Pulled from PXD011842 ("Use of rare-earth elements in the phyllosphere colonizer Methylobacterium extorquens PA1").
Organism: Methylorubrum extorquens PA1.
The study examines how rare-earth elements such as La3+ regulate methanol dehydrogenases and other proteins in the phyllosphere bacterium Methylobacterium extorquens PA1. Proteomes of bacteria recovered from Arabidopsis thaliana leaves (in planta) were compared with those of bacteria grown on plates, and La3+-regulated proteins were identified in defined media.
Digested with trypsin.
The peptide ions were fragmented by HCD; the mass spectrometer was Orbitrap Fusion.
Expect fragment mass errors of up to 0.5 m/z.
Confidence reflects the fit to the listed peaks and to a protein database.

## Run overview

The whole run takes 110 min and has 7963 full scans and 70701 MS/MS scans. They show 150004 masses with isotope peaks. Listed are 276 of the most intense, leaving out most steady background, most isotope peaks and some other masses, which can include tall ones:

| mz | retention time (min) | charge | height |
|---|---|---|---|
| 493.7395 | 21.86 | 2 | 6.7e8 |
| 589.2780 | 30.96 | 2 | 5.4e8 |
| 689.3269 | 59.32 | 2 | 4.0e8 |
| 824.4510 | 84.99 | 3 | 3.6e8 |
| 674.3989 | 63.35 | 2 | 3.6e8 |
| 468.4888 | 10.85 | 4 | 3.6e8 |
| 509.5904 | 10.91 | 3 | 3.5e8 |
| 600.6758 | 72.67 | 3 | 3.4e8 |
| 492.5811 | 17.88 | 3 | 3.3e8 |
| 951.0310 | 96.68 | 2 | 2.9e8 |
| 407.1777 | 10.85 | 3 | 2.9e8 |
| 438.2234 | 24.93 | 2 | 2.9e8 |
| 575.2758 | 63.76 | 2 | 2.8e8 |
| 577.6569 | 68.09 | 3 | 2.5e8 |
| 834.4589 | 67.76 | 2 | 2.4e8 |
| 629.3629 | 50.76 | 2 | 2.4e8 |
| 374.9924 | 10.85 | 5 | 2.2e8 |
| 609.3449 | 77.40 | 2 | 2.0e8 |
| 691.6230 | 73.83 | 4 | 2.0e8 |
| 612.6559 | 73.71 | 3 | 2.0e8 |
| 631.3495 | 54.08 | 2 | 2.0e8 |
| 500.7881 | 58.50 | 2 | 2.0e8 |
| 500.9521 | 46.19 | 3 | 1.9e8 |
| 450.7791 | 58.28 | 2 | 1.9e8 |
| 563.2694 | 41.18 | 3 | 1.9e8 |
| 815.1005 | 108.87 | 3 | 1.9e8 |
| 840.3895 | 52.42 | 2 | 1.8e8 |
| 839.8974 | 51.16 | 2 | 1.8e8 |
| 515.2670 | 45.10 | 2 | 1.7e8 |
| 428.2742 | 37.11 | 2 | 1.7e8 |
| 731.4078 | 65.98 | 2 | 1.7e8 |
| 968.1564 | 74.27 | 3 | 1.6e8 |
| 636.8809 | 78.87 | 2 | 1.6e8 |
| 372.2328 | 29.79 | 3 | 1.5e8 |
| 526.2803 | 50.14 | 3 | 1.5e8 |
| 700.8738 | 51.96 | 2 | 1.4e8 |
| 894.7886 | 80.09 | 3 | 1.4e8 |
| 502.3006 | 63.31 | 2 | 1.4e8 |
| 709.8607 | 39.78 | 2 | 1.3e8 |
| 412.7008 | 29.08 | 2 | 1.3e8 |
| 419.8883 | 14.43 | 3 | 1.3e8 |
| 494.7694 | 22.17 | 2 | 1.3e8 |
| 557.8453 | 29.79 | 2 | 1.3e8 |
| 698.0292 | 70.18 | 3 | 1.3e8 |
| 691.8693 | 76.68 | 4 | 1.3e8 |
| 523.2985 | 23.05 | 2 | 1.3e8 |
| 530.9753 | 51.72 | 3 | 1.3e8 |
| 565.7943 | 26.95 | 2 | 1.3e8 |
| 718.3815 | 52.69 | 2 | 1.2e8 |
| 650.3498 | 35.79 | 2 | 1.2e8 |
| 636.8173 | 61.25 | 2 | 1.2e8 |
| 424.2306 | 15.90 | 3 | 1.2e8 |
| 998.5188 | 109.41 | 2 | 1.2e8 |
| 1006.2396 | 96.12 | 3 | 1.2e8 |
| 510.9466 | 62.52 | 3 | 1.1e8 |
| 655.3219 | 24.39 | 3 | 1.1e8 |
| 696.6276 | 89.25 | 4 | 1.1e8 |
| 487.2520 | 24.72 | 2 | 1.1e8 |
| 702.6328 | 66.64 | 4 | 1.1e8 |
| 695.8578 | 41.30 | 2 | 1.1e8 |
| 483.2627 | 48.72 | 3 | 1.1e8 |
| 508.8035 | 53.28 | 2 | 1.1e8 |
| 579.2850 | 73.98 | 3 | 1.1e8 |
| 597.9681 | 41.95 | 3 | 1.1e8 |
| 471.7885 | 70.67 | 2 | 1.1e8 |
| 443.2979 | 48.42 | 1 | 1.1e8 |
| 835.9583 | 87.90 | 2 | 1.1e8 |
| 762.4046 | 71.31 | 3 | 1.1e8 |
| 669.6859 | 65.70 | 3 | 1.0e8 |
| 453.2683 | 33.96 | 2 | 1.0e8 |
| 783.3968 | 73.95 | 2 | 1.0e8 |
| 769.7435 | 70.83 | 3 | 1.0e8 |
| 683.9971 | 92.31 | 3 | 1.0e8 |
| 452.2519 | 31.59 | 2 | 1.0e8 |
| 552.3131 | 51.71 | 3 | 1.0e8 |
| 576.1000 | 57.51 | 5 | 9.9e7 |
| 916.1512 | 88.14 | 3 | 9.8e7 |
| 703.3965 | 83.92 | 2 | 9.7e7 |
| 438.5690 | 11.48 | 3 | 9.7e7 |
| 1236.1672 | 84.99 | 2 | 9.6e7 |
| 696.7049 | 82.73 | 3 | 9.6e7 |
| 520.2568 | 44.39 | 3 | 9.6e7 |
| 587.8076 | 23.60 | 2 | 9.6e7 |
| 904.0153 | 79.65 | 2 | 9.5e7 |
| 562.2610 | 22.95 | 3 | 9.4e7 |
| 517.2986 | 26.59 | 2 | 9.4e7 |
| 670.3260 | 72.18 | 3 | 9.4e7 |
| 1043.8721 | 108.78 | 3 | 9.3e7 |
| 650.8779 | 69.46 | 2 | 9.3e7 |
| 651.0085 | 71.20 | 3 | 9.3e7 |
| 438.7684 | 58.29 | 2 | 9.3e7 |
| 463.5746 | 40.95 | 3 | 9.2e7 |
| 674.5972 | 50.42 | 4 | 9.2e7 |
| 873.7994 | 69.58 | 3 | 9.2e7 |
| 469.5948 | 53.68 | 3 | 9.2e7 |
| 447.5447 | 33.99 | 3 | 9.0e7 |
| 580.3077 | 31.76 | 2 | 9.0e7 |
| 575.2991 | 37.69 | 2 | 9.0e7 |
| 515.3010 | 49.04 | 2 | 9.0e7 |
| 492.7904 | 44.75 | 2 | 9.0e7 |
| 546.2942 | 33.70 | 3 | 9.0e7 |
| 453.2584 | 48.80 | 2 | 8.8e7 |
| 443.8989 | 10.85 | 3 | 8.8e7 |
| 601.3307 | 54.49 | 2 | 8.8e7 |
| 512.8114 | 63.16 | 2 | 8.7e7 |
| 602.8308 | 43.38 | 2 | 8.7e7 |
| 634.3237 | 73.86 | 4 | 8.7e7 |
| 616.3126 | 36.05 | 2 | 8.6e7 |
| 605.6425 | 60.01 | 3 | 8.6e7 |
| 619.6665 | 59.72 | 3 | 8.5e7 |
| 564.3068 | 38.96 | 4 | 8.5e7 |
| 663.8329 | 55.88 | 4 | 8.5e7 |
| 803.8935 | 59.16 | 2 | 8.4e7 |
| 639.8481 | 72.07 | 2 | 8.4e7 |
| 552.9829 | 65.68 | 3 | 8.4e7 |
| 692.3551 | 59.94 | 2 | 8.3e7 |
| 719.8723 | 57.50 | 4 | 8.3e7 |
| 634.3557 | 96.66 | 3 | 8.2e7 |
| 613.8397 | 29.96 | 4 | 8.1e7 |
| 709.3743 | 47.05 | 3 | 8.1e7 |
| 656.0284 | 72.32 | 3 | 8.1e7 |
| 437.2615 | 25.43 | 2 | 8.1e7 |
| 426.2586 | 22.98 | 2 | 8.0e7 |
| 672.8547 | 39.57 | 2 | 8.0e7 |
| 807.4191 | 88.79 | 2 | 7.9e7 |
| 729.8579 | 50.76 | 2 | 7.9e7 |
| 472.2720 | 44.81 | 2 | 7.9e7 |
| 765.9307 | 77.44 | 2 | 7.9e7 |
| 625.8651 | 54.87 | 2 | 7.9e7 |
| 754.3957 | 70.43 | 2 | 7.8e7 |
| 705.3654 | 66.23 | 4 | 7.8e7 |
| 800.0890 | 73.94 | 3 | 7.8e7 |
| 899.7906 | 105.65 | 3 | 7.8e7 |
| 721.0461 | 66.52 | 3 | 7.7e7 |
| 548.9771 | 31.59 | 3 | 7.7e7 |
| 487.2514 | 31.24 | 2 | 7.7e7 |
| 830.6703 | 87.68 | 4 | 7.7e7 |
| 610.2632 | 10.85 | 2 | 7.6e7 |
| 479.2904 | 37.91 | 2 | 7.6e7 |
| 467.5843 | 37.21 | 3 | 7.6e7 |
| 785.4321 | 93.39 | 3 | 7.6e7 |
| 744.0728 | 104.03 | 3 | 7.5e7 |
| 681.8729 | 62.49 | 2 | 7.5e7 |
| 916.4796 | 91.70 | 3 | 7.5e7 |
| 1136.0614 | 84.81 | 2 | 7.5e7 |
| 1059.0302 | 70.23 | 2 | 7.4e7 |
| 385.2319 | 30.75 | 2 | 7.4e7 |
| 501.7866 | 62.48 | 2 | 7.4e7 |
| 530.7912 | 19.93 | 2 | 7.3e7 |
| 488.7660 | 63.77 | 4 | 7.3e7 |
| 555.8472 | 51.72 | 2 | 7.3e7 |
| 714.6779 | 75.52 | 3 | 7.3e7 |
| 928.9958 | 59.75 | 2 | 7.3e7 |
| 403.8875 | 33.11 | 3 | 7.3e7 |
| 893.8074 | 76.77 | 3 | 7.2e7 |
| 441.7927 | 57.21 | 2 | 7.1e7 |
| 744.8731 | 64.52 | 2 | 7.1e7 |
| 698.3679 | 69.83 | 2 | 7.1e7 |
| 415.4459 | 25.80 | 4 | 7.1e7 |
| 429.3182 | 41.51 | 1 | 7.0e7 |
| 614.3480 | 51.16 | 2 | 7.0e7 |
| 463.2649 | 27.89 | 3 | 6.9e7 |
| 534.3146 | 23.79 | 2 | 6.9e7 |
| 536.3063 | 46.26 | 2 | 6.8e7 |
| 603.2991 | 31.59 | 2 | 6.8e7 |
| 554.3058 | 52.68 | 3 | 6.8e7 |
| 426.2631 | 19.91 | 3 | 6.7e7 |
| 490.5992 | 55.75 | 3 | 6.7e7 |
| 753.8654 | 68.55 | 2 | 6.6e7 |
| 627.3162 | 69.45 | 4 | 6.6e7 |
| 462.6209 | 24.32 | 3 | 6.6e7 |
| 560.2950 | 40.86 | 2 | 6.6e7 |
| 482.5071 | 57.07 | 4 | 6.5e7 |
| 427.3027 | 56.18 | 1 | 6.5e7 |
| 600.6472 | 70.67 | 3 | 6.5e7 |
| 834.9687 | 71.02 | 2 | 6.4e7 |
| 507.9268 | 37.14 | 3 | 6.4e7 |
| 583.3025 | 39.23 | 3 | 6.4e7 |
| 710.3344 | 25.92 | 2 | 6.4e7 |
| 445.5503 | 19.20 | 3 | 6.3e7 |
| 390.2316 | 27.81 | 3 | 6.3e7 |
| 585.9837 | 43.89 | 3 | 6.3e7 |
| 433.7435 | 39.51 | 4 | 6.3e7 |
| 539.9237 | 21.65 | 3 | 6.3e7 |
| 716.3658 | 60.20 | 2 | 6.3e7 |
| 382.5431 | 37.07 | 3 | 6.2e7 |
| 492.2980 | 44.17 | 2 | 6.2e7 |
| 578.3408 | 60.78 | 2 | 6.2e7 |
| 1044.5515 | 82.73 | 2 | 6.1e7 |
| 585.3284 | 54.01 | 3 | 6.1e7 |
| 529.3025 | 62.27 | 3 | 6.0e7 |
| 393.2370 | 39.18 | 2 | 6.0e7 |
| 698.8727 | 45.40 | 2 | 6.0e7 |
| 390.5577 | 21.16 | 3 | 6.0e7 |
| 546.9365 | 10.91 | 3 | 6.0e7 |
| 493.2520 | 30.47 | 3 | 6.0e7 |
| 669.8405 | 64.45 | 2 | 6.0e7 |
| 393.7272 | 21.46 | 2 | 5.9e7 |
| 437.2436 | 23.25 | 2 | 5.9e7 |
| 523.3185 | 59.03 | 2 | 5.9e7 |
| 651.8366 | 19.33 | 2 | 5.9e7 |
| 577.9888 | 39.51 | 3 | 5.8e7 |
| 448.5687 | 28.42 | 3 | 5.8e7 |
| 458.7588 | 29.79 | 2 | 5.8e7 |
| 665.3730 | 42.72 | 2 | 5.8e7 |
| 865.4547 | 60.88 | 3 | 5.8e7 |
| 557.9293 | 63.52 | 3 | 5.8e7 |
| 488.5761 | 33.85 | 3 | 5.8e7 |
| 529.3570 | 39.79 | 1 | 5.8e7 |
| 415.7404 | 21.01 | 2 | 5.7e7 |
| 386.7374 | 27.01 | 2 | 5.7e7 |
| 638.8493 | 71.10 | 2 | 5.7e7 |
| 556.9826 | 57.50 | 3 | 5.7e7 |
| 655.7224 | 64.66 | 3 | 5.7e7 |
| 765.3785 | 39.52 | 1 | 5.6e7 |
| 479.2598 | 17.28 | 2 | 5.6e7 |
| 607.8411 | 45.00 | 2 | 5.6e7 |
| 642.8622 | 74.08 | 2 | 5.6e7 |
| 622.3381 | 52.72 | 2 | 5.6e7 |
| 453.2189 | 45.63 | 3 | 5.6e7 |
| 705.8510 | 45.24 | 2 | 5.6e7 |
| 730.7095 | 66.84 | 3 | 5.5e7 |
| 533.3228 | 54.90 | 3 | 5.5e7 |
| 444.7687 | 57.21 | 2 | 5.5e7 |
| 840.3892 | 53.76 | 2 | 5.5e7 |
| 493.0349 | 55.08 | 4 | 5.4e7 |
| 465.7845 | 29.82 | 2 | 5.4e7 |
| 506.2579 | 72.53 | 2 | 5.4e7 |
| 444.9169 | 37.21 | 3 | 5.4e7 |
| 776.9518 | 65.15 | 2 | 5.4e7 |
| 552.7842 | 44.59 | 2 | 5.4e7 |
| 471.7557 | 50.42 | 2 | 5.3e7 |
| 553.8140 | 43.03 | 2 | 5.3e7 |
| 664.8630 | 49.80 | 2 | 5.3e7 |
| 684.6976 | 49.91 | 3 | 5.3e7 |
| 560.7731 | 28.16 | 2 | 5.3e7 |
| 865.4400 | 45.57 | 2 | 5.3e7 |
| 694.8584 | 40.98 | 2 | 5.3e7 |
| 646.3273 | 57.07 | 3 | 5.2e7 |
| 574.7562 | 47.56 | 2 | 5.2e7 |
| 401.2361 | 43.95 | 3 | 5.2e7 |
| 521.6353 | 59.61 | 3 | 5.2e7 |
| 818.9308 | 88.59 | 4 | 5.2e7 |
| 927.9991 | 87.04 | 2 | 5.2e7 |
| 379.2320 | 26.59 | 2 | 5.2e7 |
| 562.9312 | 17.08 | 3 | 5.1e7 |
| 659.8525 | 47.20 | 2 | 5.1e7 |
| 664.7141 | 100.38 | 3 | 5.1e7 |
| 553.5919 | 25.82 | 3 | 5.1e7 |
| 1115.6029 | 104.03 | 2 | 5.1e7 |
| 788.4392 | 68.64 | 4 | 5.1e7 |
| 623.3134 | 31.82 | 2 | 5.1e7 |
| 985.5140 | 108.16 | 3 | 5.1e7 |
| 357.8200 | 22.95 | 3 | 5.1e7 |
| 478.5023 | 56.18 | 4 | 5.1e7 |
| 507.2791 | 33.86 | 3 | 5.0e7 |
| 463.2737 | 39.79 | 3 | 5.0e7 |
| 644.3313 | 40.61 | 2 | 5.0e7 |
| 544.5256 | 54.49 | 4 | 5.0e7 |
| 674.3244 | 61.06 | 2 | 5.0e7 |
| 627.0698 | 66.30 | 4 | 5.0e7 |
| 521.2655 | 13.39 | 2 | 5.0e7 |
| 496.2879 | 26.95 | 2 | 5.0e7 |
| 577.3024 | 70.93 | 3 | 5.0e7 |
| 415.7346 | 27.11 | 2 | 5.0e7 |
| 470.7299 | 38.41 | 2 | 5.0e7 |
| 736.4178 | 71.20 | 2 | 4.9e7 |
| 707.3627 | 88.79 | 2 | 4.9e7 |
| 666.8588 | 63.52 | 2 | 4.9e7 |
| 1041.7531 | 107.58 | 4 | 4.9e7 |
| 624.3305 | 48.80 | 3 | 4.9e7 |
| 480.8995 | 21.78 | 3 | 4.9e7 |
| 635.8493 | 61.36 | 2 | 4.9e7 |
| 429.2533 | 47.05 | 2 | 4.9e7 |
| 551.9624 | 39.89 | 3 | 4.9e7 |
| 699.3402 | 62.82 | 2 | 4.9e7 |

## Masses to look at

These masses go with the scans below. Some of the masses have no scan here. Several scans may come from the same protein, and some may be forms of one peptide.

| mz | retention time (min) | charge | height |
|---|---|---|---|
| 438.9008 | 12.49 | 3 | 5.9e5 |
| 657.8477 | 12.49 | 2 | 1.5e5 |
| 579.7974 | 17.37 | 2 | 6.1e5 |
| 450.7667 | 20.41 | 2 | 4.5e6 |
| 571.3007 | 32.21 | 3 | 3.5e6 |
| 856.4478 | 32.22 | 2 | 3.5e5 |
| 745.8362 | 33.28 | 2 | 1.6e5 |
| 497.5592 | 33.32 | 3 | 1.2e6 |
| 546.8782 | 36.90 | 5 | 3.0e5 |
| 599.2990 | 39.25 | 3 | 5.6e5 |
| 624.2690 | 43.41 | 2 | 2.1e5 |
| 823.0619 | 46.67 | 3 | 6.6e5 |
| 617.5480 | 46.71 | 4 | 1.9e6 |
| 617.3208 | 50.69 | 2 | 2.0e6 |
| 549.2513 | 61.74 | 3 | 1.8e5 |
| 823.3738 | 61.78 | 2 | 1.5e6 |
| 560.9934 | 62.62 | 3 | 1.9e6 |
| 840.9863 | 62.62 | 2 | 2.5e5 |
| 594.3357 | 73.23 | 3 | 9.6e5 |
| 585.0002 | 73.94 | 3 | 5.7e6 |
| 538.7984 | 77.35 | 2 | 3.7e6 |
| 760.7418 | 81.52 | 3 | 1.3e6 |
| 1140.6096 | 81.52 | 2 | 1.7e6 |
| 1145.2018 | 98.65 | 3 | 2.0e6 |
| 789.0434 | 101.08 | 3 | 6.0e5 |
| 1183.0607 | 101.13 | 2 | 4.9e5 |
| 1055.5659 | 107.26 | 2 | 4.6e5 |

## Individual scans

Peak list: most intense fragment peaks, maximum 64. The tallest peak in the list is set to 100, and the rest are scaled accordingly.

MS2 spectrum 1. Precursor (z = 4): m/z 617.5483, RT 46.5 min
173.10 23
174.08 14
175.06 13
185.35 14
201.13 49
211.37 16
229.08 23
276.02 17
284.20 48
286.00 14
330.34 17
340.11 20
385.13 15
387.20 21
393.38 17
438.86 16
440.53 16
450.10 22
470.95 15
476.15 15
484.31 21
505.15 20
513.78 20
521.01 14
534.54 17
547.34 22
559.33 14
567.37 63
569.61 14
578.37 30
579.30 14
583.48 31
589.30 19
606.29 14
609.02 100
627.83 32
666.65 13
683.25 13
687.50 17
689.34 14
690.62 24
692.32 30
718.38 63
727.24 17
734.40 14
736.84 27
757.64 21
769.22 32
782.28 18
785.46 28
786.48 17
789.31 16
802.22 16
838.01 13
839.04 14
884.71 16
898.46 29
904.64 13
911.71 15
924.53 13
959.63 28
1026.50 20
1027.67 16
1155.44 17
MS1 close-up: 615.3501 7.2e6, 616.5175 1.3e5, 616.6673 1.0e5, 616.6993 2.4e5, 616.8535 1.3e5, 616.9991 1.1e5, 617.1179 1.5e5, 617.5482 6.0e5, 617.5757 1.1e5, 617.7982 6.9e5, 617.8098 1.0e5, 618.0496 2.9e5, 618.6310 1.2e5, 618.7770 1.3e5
Top candidate: DGEGANKLVTVEVEGAESDPSAHR
Match confidence: 90%
Fragment assignments: 173.10 [b2], 284.20 [y5^2+ or b3-18], 393.38 [b8^2+], 513.78 [y10^2+], 567.37 [y5], 578.37 [y11^2+], 627.83 [y12^2+], 692.32 [y13^2+], 769.22 [y7], 785.46 [b8 or b16^2+], 898.46 [y8], 1026.50 [y10], 1027.67 [y10 iso1], 1155.44 [y11]

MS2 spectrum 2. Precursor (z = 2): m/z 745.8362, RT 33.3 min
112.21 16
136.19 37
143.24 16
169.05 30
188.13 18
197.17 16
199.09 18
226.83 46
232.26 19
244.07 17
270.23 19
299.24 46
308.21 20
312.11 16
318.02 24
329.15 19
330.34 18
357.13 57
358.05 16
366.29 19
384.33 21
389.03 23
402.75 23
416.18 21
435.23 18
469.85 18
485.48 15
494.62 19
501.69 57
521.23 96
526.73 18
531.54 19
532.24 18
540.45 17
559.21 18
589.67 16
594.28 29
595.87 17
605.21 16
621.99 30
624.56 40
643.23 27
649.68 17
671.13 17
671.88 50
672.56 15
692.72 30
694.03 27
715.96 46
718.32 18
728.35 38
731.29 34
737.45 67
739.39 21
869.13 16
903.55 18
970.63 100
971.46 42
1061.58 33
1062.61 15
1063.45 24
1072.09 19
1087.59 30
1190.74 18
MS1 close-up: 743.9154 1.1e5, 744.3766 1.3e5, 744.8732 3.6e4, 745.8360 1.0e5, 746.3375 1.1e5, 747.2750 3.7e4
Top candidate: SRC[Carbamidomethyl]PSAPVDWC[Carbamidomethyl]R
Match confidence: 98%
Fragment assignments: 244.07 [b2], 521.23 [y3], 624.56 [y10^2+], 718.32 [y5-17], 739.39 [b7-17], 903.55 [y7], 970.63 [b9], 971.46 [b9 iso1], 1087.59 [y9]

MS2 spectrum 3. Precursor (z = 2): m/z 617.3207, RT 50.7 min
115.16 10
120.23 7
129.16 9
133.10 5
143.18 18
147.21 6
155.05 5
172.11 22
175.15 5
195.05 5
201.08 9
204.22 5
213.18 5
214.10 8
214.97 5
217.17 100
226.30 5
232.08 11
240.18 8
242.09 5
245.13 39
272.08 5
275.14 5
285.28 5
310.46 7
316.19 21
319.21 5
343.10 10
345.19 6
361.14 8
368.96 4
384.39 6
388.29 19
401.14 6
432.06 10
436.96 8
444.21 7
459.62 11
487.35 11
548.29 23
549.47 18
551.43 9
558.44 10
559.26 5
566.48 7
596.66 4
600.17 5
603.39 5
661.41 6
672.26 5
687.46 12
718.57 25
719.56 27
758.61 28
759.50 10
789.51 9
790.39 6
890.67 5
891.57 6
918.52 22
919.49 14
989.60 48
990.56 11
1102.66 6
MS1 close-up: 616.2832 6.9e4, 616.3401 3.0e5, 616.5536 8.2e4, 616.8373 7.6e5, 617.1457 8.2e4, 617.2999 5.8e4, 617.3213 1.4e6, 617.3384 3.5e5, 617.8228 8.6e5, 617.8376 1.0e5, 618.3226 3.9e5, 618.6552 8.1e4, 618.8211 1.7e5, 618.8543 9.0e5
Top candidate: MLAC[Carbamidomethyl]AEAVLQK
Match confidence: 99%
Fragment assignments: 129.16 [y1-18], 147.21 [y1], 217.17 [a2], 245.13 [b2], 275.14 [y2], 316.19 [b3], 388.29 [y3], 487.35 [y4], 558.44 [y5], 559.26 [y5 iso1], 687.46 [y6], 758.61 [y7], 759.50 [y7 iso1], 918.52 [y8], 919.49 [y8 iso1], 989.60 [y9], 990.56 [y9 iso1], 1102.66 [y10]

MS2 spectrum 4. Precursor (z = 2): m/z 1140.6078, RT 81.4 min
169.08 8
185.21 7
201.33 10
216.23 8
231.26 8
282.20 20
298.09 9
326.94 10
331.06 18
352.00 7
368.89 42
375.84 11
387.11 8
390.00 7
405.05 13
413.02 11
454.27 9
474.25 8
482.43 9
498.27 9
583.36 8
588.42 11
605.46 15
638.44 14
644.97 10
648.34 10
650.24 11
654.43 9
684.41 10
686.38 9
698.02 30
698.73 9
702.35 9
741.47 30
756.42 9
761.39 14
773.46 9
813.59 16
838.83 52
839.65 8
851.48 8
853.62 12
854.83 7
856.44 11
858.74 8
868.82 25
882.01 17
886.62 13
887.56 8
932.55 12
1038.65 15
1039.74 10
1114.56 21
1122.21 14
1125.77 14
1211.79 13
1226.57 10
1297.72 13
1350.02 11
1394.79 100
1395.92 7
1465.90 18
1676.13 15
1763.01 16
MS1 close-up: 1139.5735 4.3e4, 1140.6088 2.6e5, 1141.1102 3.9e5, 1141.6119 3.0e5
Top candidate: SSTEISPLAPATSPSLPEIAGVR
Match confidence: 99%
Fragment assignments: 331.06 [y3], 387.11 [b4-18], 405.05 [b4], 498.27 [y5-17], 605.46 [b6], 684.41 [b7-18], 698.02 [y14^2+], 702.35 [b7], 741.47 [y7], 838.83 [y17^2+], 882.01 [y18^2+], 886.62 [b9], 887.56 [b9 iso1], 1038.65 [y10], 1039.74 [y10 iso1], 1125.77 [y11], 1226.57 [y12], 1297.72 [y13], 1394.79 [y14], 1395.92 [y14 iso1], 1465.90 [y15], 1676.13 [y17], 1763.01 [y18]

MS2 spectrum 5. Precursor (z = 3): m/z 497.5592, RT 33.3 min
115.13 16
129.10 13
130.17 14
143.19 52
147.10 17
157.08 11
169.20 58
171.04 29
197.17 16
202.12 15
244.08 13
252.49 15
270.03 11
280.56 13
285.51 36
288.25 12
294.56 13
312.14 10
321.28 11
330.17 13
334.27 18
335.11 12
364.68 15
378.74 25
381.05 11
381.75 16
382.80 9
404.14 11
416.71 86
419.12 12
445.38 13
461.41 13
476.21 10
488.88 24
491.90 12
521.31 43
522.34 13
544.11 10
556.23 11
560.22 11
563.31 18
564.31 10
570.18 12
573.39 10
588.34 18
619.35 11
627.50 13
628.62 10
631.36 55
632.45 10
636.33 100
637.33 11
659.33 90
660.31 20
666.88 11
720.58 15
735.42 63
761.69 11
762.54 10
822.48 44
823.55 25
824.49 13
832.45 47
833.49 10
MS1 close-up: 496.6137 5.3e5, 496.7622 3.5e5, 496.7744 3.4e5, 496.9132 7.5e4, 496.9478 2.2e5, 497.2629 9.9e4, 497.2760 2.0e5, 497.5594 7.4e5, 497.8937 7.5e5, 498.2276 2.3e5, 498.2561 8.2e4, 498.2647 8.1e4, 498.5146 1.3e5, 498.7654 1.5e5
Top candidate: SRC[Carbamidomethyl]PSAPVDWC[Carbamidomethyl]R
Match confidence: 99%
Fragment assignments: 330.17 [b6^2+], 378.74 [b7^2+], 416.71 [y6^2+], 491.90 [parent-18^3+], 521.31 [y3], 522.34 [y3 iso1], 588.34 [b5], 636.33 [y4], 637.33 [y4 iso1], 659.33 [b6], 660.31 [b6 iso1], 735.42 [y5], 832.45 [y6], 833.49 [y6 iso1]

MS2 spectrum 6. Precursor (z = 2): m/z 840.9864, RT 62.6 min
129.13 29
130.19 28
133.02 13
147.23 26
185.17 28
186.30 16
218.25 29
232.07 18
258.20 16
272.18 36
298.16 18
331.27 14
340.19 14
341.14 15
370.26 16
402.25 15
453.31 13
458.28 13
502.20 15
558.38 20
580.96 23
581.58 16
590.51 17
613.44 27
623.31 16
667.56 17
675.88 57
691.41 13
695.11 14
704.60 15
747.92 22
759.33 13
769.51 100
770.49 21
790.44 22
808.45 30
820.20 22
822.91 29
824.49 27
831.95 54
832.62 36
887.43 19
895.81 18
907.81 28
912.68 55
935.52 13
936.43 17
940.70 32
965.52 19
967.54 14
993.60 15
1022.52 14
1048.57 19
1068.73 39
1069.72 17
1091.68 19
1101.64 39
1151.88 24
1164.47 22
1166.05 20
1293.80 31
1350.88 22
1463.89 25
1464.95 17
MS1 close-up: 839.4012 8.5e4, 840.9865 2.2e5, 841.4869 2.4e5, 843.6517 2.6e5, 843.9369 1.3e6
Top candidate: RVEIDGVPVTINGIAK
Match confidence: 99%
Fragment assignments: 129.13 [a1 or y1-18], 147.23 [y1], 218.25 [y2], 331.27 [y3], 370.26 [y4-18], 590.51 [b11^2+], 613.44 [b5], 675.88 [b13^2+], 769.51 [b7], 770.49 [b7 iso1], 831.95 [parent-18^2+], 912.68 [y9], 965.52 [b9], 1048.57 [b10-18], 1068.73 [y11], 1069.72 [y11 iso1], 1293.80 [b12], 1350.88 [b13], 1463.89 [b14], 1464.95 [b14 iso1]

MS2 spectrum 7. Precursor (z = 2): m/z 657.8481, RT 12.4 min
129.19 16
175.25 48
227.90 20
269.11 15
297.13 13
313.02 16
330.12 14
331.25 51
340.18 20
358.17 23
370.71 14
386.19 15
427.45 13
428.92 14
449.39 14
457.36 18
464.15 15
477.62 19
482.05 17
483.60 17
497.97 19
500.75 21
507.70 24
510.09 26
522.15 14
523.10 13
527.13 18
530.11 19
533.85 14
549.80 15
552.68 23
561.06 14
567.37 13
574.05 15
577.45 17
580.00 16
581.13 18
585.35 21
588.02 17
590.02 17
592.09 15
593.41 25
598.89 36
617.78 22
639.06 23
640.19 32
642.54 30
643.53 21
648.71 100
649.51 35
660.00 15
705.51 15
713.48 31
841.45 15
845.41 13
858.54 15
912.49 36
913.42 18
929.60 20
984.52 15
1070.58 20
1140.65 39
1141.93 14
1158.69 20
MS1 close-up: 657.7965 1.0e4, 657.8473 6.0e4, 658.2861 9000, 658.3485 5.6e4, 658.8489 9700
Top candidate: GAVSAAQAAQERR
Match confidence: 99%
Fragment assignments: 129.19 [b2], 175.25 [y1], 297.13 [b4-18], 331.25 [y2], 358.17 [a5], 386.19 [b5], 457.36 [b6], 567.37 [b7-18], 585.35 [b7], 648.71 [parent-18^2+], 841.45 [y7-17], 858.54 [y7], 912.49 [y8-17], 913.42 [y8-17 iso1], 929.60 [y8], 984.52 [b11], 1070.58 [y10-17], 1140.65 [b12]

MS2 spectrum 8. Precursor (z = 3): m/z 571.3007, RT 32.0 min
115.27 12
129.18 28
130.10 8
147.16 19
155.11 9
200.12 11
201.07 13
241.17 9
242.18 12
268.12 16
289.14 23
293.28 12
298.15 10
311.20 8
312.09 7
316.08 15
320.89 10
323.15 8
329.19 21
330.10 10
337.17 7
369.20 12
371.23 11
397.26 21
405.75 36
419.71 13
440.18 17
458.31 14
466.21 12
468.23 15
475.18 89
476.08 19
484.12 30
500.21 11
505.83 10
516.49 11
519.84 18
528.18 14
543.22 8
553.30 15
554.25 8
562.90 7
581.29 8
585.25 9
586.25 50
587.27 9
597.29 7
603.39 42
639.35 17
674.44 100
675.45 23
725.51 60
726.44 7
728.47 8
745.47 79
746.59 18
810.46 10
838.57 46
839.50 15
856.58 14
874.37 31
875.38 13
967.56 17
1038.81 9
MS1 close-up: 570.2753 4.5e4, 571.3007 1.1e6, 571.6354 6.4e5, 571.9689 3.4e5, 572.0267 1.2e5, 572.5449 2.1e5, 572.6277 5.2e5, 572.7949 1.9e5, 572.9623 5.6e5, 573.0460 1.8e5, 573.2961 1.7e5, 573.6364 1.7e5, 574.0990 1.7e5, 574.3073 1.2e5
Top candidate: LKEEAPGLEAAQGEAAK
Match confidence: 99%
Fragment assignments: 129.18 [y1-18], 147.16 [y1], 242.18 [b2], 289.14 [y3], 371.23 [b3], 419.71 [b8^2+], 458.31 [y5-17], 475.18 [y5], 476.08 [y5 iso1], 500.21 [b4], 519.84 [b10^2+], 603.39 [y6], 674.44 [y7], 675.45 [y7 iso1], 725.51 [b7], 726.44 [b7 iso1], 745.47 [y8], 746.59 [y8 iso1], 838.57 [b8], 839.50 [b8 iso1], 874.37 [y9], 875.38 [y9 iso1], 967.56 [b9]

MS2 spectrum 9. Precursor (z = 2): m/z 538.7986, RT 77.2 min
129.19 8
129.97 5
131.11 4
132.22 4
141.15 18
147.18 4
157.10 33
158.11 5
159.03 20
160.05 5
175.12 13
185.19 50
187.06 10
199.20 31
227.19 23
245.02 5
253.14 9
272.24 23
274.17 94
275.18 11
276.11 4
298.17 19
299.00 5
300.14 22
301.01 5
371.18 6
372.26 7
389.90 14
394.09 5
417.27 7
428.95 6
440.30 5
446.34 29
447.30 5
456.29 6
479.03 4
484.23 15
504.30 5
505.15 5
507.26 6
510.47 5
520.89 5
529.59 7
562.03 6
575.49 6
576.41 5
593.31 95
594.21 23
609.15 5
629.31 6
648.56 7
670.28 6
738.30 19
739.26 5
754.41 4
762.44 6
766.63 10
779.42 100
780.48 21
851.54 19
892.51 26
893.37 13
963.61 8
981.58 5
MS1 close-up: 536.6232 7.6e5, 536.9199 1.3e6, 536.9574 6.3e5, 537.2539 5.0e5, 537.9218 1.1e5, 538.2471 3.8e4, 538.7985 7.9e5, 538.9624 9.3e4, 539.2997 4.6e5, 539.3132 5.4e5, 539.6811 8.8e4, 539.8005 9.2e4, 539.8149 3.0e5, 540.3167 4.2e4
Top candidate: LAIWFGDVR
Match confidence: 99%
Fragment assignments: 157.10 [a2], 159.03 [Imm-W], 175.12 [y1], 185.19 [b2], 274.17 [y2], 298.17 [b3], 371.18 [y3-18], 372.26 [y3-17], 446.34 [y4], 447.30 [y4 iso1], 456.29 [a4], 484.23 [b4], 593.31 [y5], 594.21 [y5 iso1], 670.28 [b6-18], 762.44 [y6-17], 779.42 [y6], 780.48 [y6 iso1], 892.51 [y7], 893.37 [y7 iso1], 963.61 [y8]

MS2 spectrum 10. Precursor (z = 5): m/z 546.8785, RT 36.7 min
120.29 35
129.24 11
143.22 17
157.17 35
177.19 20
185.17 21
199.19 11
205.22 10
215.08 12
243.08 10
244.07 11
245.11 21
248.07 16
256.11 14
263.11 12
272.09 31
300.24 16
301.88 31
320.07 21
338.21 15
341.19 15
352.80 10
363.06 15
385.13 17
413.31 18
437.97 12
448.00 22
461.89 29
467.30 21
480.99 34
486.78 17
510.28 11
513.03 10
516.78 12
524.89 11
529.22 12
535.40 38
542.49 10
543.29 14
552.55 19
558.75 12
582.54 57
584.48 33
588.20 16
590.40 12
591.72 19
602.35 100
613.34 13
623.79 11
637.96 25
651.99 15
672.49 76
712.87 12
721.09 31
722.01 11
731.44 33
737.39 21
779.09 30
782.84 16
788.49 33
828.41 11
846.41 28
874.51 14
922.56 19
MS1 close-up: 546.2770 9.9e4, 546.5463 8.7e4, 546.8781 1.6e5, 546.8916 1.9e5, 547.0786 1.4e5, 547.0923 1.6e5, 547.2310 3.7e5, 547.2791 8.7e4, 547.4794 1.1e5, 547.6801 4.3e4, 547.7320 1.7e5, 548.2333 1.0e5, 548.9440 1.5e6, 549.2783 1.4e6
Top candidate: LAAIPNRPKDDVPPGADEHGNVEYR
Match confidence: 99%
Fragment assignments: 157.17 [a2 or y1-18], 185.17 [b2], 256.11 [b3], 338.21 [y2], 437.97 [y7^2+], 467.30 [y3], 480.99 [y13^3+], 672.49 [y12^2+], 721.09 [y13^2+], 737.39 [y6], 788.49 [y21^3+], 874.51 [y7]

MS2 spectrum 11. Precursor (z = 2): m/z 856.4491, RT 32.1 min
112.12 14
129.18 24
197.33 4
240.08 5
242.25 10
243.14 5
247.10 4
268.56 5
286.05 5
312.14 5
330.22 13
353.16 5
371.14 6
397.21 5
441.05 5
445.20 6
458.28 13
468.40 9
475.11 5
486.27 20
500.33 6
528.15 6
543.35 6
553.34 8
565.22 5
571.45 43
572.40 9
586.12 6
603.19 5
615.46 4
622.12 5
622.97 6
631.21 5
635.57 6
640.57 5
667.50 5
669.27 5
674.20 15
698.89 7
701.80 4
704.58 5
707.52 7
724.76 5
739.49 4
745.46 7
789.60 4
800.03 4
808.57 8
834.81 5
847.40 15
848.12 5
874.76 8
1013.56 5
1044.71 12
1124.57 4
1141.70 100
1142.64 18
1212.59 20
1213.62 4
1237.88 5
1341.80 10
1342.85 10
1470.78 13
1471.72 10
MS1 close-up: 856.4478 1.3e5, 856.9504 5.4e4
The same neutral mass as scan 8, in a different charge state and at about the same time. Recurring here: scan 8's b2, b4 and y8.
Top candidate: LKEEAPGLEAAQGEAAK
Match confidence: 99%
Fragment assignments: 129.18 [y1-18], 242.25 [b2], 353.16 [b3-18], 458.28 [y5-17], 500.33 [b4], 543.35 [a5], 553.34 [b5-18], 571.45 [b5 or y12^2+], 640.57 [a6], 707.52 [b7-18], 745.46 [y8], 800.03 [y16^2+], 847.40 [parent-18^2+], 1044.71 [y11], 1124.57 [y12-17], 1141.70 [y12], 1142.64 [y12 iso1], 1212.59 [y13], 1213.62 [y13 iso1], 1237.88 [b12], 1341.80 [y14], 1342.85 [y14 iso1], 1470.78 [y15], 1471.72 [y15 iso1]

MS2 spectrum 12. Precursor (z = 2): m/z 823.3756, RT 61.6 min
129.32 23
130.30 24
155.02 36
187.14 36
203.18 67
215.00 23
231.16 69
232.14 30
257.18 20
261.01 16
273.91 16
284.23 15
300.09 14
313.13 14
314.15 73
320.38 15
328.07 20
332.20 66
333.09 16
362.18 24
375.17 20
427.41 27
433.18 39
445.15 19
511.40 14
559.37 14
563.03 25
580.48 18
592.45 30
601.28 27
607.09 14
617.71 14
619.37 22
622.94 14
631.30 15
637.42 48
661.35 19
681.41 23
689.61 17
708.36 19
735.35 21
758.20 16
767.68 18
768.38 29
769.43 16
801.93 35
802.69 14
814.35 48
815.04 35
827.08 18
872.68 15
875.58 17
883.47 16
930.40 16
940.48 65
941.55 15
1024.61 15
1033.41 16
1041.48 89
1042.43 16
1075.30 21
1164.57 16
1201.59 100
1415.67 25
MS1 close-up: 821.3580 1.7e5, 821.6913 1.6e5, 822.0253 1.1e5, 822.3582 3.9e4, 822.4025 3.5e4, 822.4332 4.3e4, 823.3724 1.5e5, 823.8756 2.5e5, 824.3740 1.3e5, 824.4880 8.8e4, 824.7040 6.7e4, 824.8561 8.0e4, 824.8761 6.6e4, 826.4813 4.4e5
Top candidate: VMTLC[Carbamidomethyl]TGDMGFASQK
Match confidence: 99%
Fragment assignments: 203.18 [a2], 231.16 [b2], 257.18 [y2-18], 314.15 [b3-18], 332.20 [b3], 362.18 [y3], 427.41 [b4-18], 433.18 [y4], 445.15 [b4], 580.48 [y5], 592.45 [y11-18^2+], 601.28 [y11^2+], 619.37 [y6-18], 637.42 [y6], 708.36 [y13^2+], 735.35 [a7], 768.38 [y7], 769.43 [y7 iso1], 814.35 [parent-18^2+], 883.47 [y8], 940.48 [y9], 941.55 [y9 iso1], 1041.48 [y10], 1042.43 [y10 iso1], 1201.59 [y11], 1415.67 [y13]

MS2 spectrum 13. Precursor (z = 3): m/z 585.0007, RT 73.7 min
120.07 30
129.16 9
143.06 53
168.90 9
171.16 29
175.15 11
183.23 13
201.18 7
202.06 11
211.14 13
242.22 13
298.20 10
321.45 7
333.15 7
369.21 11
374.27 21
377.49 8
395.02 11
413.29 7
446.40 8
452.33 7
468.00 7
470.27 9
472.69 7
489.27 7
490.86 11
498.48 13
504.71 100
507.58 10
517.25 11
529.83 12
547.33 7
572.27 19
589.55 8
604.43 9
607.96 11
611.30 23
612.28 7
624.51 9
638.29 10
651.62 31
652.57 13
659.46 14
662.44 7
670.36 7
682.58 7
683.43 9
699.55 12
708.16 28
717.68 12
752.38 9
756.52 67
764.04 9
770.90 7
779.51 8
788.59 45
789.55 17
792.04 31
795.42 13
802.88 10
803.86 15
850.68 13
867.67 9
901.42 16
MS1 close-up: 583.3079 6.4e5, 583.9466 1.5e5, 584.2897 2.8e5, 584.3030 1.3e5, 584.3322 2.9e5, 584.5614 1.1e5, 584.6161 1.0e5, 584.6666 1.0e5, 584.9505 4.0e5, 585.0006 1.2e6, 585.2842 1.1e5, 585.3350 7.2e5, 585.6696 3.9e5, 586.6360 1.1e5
Top candidate: GLAPLSAELIALDDARK
Match confidence: 99%
Fragment assignments: 129.16 [y1-18], 143.06 [a2], 171.16 [b2], 242.22 [b3], 374.27 [y3], 452.33 [b5], 489.27 [y4], 504.71 [y14^3+], 572.27 [y10^2+], 604.43 [y5], 607.96 [y11^2+], 651.62 [y12^2+], 708.16 [y13^2+], 756.52 [y14^2+], 788.59 [y7], 789.55 [y7 iso1], 792.04 [y15^2+], 803.86 [b16^2+], 901.42 [y8]

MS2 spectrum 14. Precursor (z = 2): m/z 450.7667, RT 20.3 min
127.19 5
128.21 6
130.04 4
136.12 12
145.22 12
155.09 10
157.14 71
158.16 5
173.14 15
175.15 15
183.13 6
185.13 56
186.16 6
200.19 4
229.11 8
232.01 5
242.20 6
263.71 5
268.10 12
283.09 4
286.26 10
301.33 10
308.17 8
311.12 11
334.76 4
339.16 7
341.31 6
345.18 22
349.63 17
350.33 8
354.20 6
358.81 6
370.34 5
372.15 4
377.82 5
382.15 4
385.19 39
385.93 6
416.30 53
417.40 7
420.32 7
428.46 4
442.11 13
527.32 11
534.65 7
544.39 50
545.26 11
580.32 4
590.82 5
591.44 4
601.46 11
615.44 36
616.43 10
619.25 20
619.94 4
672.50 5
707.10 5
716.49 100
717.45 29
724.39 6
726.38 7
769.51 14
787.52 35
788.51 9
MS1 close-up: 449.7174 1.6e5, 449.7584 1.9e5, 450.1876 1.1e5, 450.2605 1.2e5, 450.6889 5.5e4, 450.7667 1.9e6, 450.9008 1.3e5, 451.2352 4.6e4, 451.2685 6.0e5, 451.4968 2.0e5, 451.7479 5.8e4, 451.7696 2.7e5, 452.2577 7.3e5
Top candidate: IATAQAGIR
Match confidence: 99%
Fragment assignments: 157.14 [a2], 175.15 [y1], 185.13 [b2], 286.26 [b3], 308.17 [y6^2+], 339.16 [b4-18], 345.18 [y3], 358.81 [y7^2+], 416.30 [y4], 417.40 [y4 iso1], 442.11 [parent-18^2+], 527.32 [y5-17], 544.39 [y5], 545.26 [y5 iso1], 615.44 [y6], 616.43 [y6 iso1], 716.49 [y7], 717.45 [y7 iso1], 726.38 [b8], 769.51 [y8-18], 787.52 [y8], 788.51 [y8 iso1]

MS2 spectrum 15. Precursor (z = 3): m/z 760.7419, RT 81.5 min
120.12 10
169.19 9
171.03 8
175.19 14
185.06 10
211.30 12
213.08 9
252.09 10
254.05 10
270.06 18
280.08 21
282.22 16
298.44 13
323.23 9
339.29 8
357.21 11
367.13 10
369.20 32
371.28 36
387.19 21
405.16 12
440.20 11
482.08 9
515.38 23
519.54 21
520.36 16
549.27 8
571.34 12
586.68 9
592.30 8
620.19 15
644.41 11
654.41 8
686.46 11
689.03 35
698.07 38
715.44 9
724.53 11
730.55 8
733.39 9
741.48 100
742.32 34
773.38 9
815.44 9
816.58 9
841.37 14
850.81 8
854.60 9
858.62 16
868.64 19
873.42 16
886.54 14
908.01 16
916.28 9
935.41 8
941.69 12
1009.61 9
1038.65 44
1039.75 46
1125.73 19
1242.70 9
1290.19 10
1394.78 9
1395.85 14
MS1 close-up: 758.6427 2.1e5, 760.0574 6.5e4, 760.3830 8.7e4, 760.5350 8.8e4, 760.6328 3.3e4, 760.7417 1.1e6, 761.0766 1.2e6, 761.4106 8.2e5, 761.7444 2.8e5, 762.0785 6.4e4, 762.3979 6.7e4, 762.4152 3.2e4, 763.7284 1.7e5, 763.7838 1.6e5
The same neutral mass as scan 4, in a different charge state and at about the same time. Recurring here: that scan's b4, b9, y7, y10, y11, y14 and y14^2+.
Top candidate: SSTEISPLAPATSPSLPEIAGVR
Match confidence: 99%
Fragment assignments: 175.19 [y1], 371.28 [y7^2+], 387.19 [b4-18], 405.16 [b4], 515.38 [y5], 644.41 [y6], 689.03 [y14-18^2+], 698.07 [y14^2+], 724.53 [y15-18^2+ or y7-17], 733.39 [y15^2+], 741.48 [y7], 742.32 [y7 iso1], 815.44 [b8], 854.60 [y8], 886.54 [b9], 941.69 [y9], 1038.65 [y10], 1125.73 [y11], 1242.70 [b13], 1394.78 [y14]

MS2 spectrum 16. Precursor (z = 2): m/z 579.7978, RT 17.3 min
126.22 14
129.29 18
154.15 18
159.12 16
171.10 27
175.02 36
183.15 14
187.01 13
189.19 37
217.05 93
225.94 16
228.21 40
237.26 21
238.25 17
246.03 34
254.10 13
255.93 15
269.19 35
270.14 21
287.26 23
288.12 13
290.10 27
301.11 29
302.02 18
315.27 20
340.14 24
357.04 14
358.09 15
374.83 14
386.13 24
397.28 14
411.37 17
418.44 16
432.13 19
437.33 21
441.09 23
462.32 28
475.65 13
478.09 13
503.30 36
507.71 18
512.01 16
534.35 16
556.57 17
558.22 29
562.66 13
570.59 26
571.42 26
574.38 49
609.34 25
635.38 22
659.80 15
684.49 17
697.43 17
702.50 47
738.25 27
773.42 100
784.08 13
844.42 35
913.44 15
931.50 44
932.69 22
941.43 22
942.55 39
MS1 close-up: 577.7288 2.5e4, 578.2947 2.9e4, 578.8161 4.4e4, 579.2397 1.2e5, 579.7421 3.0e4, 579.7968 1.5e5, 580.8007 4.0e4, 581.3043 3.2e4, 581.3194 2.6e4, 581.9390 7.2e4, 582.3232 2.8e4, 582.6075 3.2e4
Relative to scan 7, this peptide measures about 156.10 Da lighter. Shared peaks include that scan's b5 and y1. Moved by the same mass: scan 7's y7 to 702.50 (y6 here), y8 to 773.42 (y7 here).
Top candidate: GAVSAAQAAQER
Match confidence: 99%
Fragment assignments: 175.02 [y1], 228.21 [b3], 287.26 [a4 or y2-17], 315.27 [b4], 386.13 [b5], 432.13 [y3], 503.30 [y4], 574.38 [y5], 702.50 [y6], 773.42 [y7], 844.42 [y8], 913.44 [y9-18], 931.50 [y9], 932.69 [y9 iso1]

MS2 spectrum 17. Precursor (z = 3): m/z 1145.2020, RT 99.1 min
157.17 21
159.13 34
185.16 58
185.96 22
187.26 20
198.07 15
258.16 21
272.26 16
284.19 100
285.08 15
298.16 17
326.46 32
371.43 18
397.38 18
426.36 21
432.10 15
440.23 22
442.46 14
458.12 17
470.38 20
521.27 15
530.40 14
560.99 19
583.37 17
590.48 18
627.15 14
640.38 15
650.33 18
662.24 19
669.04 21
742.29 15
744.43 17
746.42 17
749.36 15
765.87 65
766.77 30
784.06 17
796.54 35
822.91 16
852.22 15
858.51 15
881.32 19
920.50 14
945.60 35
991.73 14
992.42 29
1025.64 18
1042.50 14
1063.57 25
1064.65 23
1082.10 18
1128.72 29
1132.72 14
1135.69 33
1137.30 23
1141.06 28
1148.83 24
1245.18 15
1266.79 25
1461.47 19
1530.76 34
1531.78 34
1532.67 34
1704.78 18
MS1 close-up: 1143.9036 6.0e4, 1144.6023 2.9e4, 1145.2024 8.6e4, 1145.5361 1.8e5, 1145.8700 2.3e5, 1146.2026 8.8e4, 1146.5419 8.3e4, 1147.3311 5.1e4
Top candidate: unassigned

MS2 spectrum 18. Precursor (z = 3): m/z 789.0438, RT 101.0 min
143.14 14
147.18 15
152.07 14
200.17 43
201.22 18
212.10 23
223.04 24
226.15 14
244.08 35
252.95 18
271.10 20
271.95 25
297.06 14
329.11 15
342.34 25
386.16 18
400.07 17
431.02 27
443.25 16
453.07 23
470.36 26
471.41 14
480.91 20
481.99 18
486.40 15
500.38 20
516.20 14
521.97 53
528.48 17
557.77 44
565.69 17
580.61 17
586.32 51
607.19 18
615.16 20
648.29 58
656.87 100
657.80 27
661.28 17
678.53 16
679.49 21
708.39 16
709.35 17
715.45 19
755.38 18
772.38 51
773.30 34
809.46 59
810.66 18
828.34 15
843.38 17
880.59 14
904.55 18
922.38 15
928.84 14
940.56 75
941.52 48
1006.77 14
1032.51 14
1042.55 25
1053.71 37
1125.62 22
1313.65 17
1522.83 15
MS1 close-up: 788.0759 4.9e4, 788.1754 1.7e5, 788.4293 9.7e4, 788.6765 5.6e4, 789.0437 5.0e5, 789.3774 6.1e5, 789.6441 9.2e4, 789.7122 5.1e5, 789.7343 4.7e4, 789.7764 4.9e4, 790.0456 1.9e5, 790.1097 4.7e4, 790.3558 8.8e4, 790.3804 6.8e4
Top candidate: AEGGAEAWAQAAQAIMTTDTFPK
Match confidence: 99%
Fragment assignments: 147.18 [y1], 226.15 [y2-18], 244.08 [y2], 386.16 [b5], 486.40 [b10^2+], 521.97 [b11^2+], 586.32 [b7], 656.87 [b14^2+], 708.39 [y6], 772.38 [b8], 809.46 [y7], 843.38 [b9], 940.56 [y8], 941.52 [y8 iso1], 1042.55 [b11], 1053.71 [y9], 1522.83 [y14]

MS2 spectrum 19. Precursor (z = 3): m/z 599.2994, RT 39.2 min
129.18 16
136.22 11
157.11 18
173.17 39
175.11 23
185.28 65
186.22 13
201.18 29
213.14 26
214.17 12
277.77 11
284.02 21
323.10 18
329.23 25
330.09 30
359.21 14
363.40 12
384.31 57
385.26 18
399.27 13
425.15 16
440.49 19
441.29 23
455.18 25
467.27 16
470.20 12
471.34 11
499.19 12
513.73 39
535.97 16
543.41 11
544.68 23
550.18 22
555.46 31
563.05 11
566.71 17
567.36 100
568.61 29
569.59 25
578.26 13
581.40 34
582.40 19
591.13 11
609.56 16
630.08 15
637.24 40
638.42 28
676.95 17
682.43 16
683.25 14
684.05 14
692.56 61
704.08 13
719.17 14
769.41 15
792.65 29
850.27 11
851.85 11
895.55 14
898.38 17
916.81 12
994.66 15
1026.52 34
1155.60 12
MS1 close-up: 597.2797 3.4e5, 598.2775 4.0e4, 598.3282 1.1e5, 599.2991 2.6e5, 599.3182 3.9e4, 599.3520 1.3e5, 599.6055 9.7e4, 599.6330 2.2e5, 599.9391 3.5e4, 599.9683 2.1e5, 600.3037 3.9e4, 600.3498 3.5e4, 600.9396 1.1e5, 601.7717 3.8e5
Relative to scan 1, this peptide measures about 671.29 Da lighter. Recurring here: scan 1's y5, y7, y10, y10^2+, y11, y11^2+ and y13^2+.
Top candidate: LVTVEVEGAESDPSAHR
Match confidence: 99%
Fragment assignments: 175.11 [y1], 185.28 [a2], 213.14 [b2], 470.20 [y4], 513.73 [y10^2+], 567.36 [y5], 578.26 [y11^2+], 682.43 [y6], 692.56 [y13^2+], 769.41 [y7], 792.65 [y15^2+], 898.38 [y8 or b9], 1026.52 [y10], 1155.60 [y11]

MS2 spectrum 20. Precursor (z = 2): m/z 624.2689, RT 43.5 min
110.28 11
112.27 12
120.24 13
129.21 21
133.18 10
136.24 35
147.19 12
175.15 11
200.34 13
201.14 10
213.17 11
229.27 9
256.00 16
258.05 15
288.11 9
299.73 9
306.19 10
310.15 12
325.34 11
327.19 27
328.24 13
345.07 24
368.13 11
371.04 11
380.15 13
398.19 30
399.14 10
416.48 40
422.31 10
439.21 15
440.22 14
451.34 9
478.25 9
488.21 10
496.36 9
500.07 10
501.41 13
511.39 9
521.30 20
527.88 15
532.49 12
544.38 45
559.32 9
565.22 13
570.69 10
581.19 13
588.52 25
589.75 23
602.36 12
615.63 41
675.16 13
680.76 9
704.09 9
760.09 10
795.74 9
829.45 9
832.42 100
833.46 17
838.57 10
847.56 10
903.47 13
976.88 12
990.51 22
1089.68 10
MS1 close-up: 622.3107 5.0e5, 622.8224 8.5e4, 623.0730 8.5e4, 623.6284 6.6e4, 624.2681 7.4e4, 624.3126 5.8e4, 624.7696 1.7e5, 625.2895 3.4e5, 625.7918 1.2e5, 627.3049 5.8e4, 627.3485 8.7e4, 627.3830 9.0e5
Compared with scan 5, this peptide measures about 243.13 Da lighter. Shared peaks include that scan's y3 and y6. Moved by the same mass: scan 5's b5 to 345.07 (b3 here).
Top candidate: C[Carbamidomethyl]PSAPVDWC[Carbamidomethyl]R
Match confidence: 99%
Fragment assignments: 133.18 [a1], 175.15 [y1], 258.05 [b2], 327.19 [b3-18], 345.07 [b3], 398.19 [b4-18], 399.14 [b4-18 iso1], 521.30 [y3], 544.38 [y9^2+], 615.63 [parent-18^2+], 832.42 [y6], 833.46 [y6 iso1], 903.47 [y7], 990.51 [y8]

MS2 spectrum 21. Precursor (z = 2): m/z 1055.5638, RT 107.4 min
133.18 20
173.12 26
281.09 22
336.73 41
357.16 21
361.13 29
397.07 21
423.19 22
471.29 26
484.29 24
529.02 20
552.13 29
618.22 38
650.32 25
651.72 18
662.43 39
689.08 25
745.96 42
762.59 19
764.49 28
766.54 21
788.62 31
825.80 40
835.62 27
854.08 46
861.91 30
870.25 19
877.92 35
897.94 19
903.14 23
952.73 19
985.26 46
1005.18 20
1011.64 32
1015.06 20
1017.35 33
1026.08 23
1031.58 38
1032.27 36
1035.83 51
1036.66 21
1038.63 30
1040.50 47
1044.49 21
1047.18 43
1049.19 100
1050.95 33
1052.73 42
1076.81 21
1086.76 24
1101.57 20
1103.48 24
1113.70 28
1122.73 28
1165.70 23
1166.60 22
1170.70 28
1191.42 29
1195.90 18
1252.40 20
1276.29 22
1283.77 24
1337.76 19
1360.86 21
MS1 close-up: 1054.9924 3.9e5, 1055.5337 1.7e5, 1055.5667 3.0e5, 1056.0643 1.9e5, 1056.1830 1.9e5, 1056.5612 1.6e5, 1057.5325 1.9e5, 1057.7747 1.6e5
Top candidate: TDVLYVALAEGTQVAGVFTR
Match confidence: 90%
Fragment assignments: 423.19 [y3], 618.22 [y12^2+], 650.32 [y6], 762.59 [b7], 897.94 [y17^2+], 1005.18 [y19^2+], 1035.83 [y10], 1036.66 [y10 iso1]

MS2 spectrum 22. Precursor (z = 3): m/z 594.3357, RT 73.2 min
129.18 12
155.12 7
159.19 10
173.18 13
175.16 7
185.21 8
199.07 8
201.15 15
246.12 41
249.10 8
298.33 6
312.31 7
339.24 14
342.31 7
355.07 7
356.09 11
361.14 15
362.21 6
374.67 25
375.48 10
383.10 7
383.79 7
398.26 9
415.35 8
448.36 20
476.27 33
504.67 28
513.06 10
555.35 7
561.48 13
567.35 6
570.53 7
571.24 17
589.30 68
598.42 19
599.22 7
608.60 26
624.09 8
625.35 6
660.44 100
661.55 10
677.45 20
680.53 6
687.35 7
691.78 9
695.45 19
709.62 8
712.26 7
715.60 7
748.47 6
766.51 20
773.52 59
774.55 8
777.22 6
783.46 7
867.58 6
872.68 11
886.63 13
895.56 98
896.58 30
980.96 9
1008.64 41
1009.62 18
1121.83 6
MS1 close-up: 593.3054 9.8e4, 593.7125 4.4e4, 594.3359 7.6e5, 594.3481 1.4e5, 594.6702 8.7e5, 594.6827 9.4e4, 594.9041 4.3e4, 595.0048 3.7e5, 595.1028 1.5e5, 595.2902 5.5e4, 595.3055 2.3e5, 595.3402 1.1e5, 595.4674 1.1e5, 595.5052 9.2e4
Top candidate: RGLAPLSAELIALDDAR
Match confidence: 99%
Fragment assignments: 129.18 [a1], 175.16 [y1], 246.12 [y2], 361.14 [y3], 383.79 [b8^2+], 398.26 [b4], 448.36 [b9^2+], 476.27 [y4], 504.67 [b10^2+], 561.48 [b11^2+], 571.24 [y5-18], 589.30 [y5], 660.44 [y6], 661.55 [y6 iso1], 677.45 [b7-18], 695.45 [b7], 748.47 [b8-18], 766.51 [b8], 773.52 [y7], 774.55 [y7 iso1], 886.63 [y8], 895.56 [b9], 896.58 [b9 iso1], 1008.64 [b10], 1009.62 [b10 iso1], 1121.83 [b11]

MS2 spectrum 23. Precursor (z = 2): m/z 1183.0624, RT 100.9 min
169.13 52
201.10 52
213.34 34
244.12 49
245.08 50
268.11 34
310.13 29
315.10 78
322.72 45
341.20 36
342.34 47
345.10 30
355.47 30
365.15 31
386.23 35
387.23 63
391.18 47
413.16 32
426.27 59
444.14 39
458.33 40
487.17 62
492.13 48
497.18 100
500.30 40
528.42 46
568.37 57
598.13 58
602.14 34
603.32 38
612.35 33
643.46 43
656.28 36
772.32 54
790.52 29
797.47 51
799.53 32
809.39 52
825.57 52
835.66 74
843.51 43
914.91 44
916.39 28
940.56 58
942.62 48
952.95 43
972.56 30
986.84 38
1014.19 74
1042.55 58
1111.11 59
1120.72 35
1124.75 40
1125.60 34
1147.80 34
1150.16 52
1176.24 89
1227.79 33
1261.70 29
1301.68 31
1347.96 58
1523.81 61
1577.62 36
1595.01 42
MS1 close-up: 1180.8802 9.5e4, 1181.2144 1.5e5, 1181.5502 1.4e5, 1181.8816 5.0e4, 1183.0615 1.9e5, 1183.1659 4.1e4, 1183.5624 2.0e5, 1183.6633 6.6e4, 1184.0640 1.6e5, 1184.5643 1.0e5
The same neutral mass as scan 18, in a different charge state and at about the same time. The peaks in common include that scan's b5, b8, b11, y2, y7 and y8.
Top candidate: AEGGAEAWAQAAQAIMTTDTFPK
Match confidence: 99%
Fragment assignments: 201.10 [b2], 244.12 [y2], 315.10 [b4], 386.23 [b5], 391.18 [y3], 492.13 [y4], 497.18 [b6-18], 772.32 [b8], 797.47 [y15^2+], 809.39 [y7], 940.56 [y8], 1042.55 [b11], 1147.80 [y22^2+]

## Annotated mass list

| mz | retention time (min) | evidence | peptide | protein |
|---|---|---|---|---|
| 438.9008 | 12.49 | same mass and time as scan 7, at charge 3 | GAVSAAQAAQERR | serS |
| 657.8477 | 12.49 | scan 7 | GAVSAAQAAQERR | serS |
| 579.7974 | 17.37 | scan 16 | GAVSAAQAAQER | serS |
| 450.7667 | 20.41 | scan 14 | IATAQAGIR | argJ |
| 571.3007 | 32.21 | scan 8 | LKEEAPGLEAAQGEAAK | serS |
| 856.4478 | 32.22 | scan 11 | LKEEAPGLEAAQGEAAK | serS |
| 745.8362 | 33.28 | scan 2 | SRC[Carbamidomethyl]PSAPVDWC[Carbamidomethyl]R | argJ |
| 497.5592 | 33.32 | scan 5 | SRC[Carbamidomethyl]PSAPVDWC[Carbamidomethyl]R | argJ |
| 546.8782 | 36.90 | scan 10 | LAAIPNRPKDDVPPGADEHGNVEYR | serS |
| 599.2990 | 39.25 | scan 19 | LVTVEVEGAESDPSAHR | argJ |
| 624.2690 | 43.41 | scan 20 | C[Carbamidomethyl]PSAPVDWC[Carbamidomethyl]R | argJ |
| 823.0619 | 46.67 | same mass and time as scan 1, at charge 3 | DGEGANKLVTVEVEGAESDPSAHR | argJ |
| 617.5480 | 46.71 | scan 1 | DGEGANKLVTVEVEGAESDPSAHR | argJ |
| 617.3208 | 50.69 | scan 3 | MLAC[Carbamidomethyl]AEAVLQK | serS |
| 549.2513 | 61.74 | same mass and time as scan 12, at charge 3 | VMTLC[Carbamidomethyl]TGDMGFASQK | serS |
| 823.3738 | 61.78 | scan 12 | VMTLC[Carbamidomethyl]TGDMGFASQK | serS |
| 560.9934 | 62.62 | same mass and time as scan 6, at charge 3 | RVEIDGVPVTINGIAK | argJ |
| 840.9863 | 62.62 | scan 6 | RVEIDGVPVTINGIAK | argJ |
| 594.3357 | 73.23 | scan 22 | RGLAPLSAELIALDDAR | serS |
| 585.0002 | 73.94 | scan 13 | GLAPLSAELIALDDARK | serS |
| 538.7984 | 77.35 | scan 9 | LAIWFGDVR | argJ |
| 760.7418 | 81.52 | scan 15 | SSTEISPLAPATSPSLPEIAGVR | argJ |
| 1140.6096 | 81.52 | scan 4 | SSTEISPLAPATSPSLPEIAGVR | argJ |
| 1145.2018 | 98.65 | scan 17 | unlabelled | - |
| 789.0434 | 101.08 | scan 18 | AEGGAEAWAQAAQAIMTTDTFPK | argJ |
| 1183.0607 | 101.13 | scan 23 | AEGGAEAWAQAAQAIMTTDTFPK | argJ |
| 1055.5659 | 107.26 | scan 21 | TDVLYVALAEGTQVAGVFTR | argJ |

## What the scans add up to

- Scans 1, 2, 4, 5, 6, 9, 14, 15, 18, 19, 20, 21 and 23: 10 peptides of Arginine biosynthesis bifunctional protein ArgJ (argJ, B7KZ22, Methylorubrum extorquens). These scans cover residues 2-33, 38-69, 146-168, 173-188, 284-307 and 348-356 of its 414 residues.
- Scans 3, 7, 8, 10, 11, 12, 13, 16 and 22: 8 peptides of Serine--tRNA ligase (serS, A9VY49, Methylorubrum extorquens). These scans cover residues 21-51, 80-96, 102-126, 302-312 and 319-333 of its 428 residues.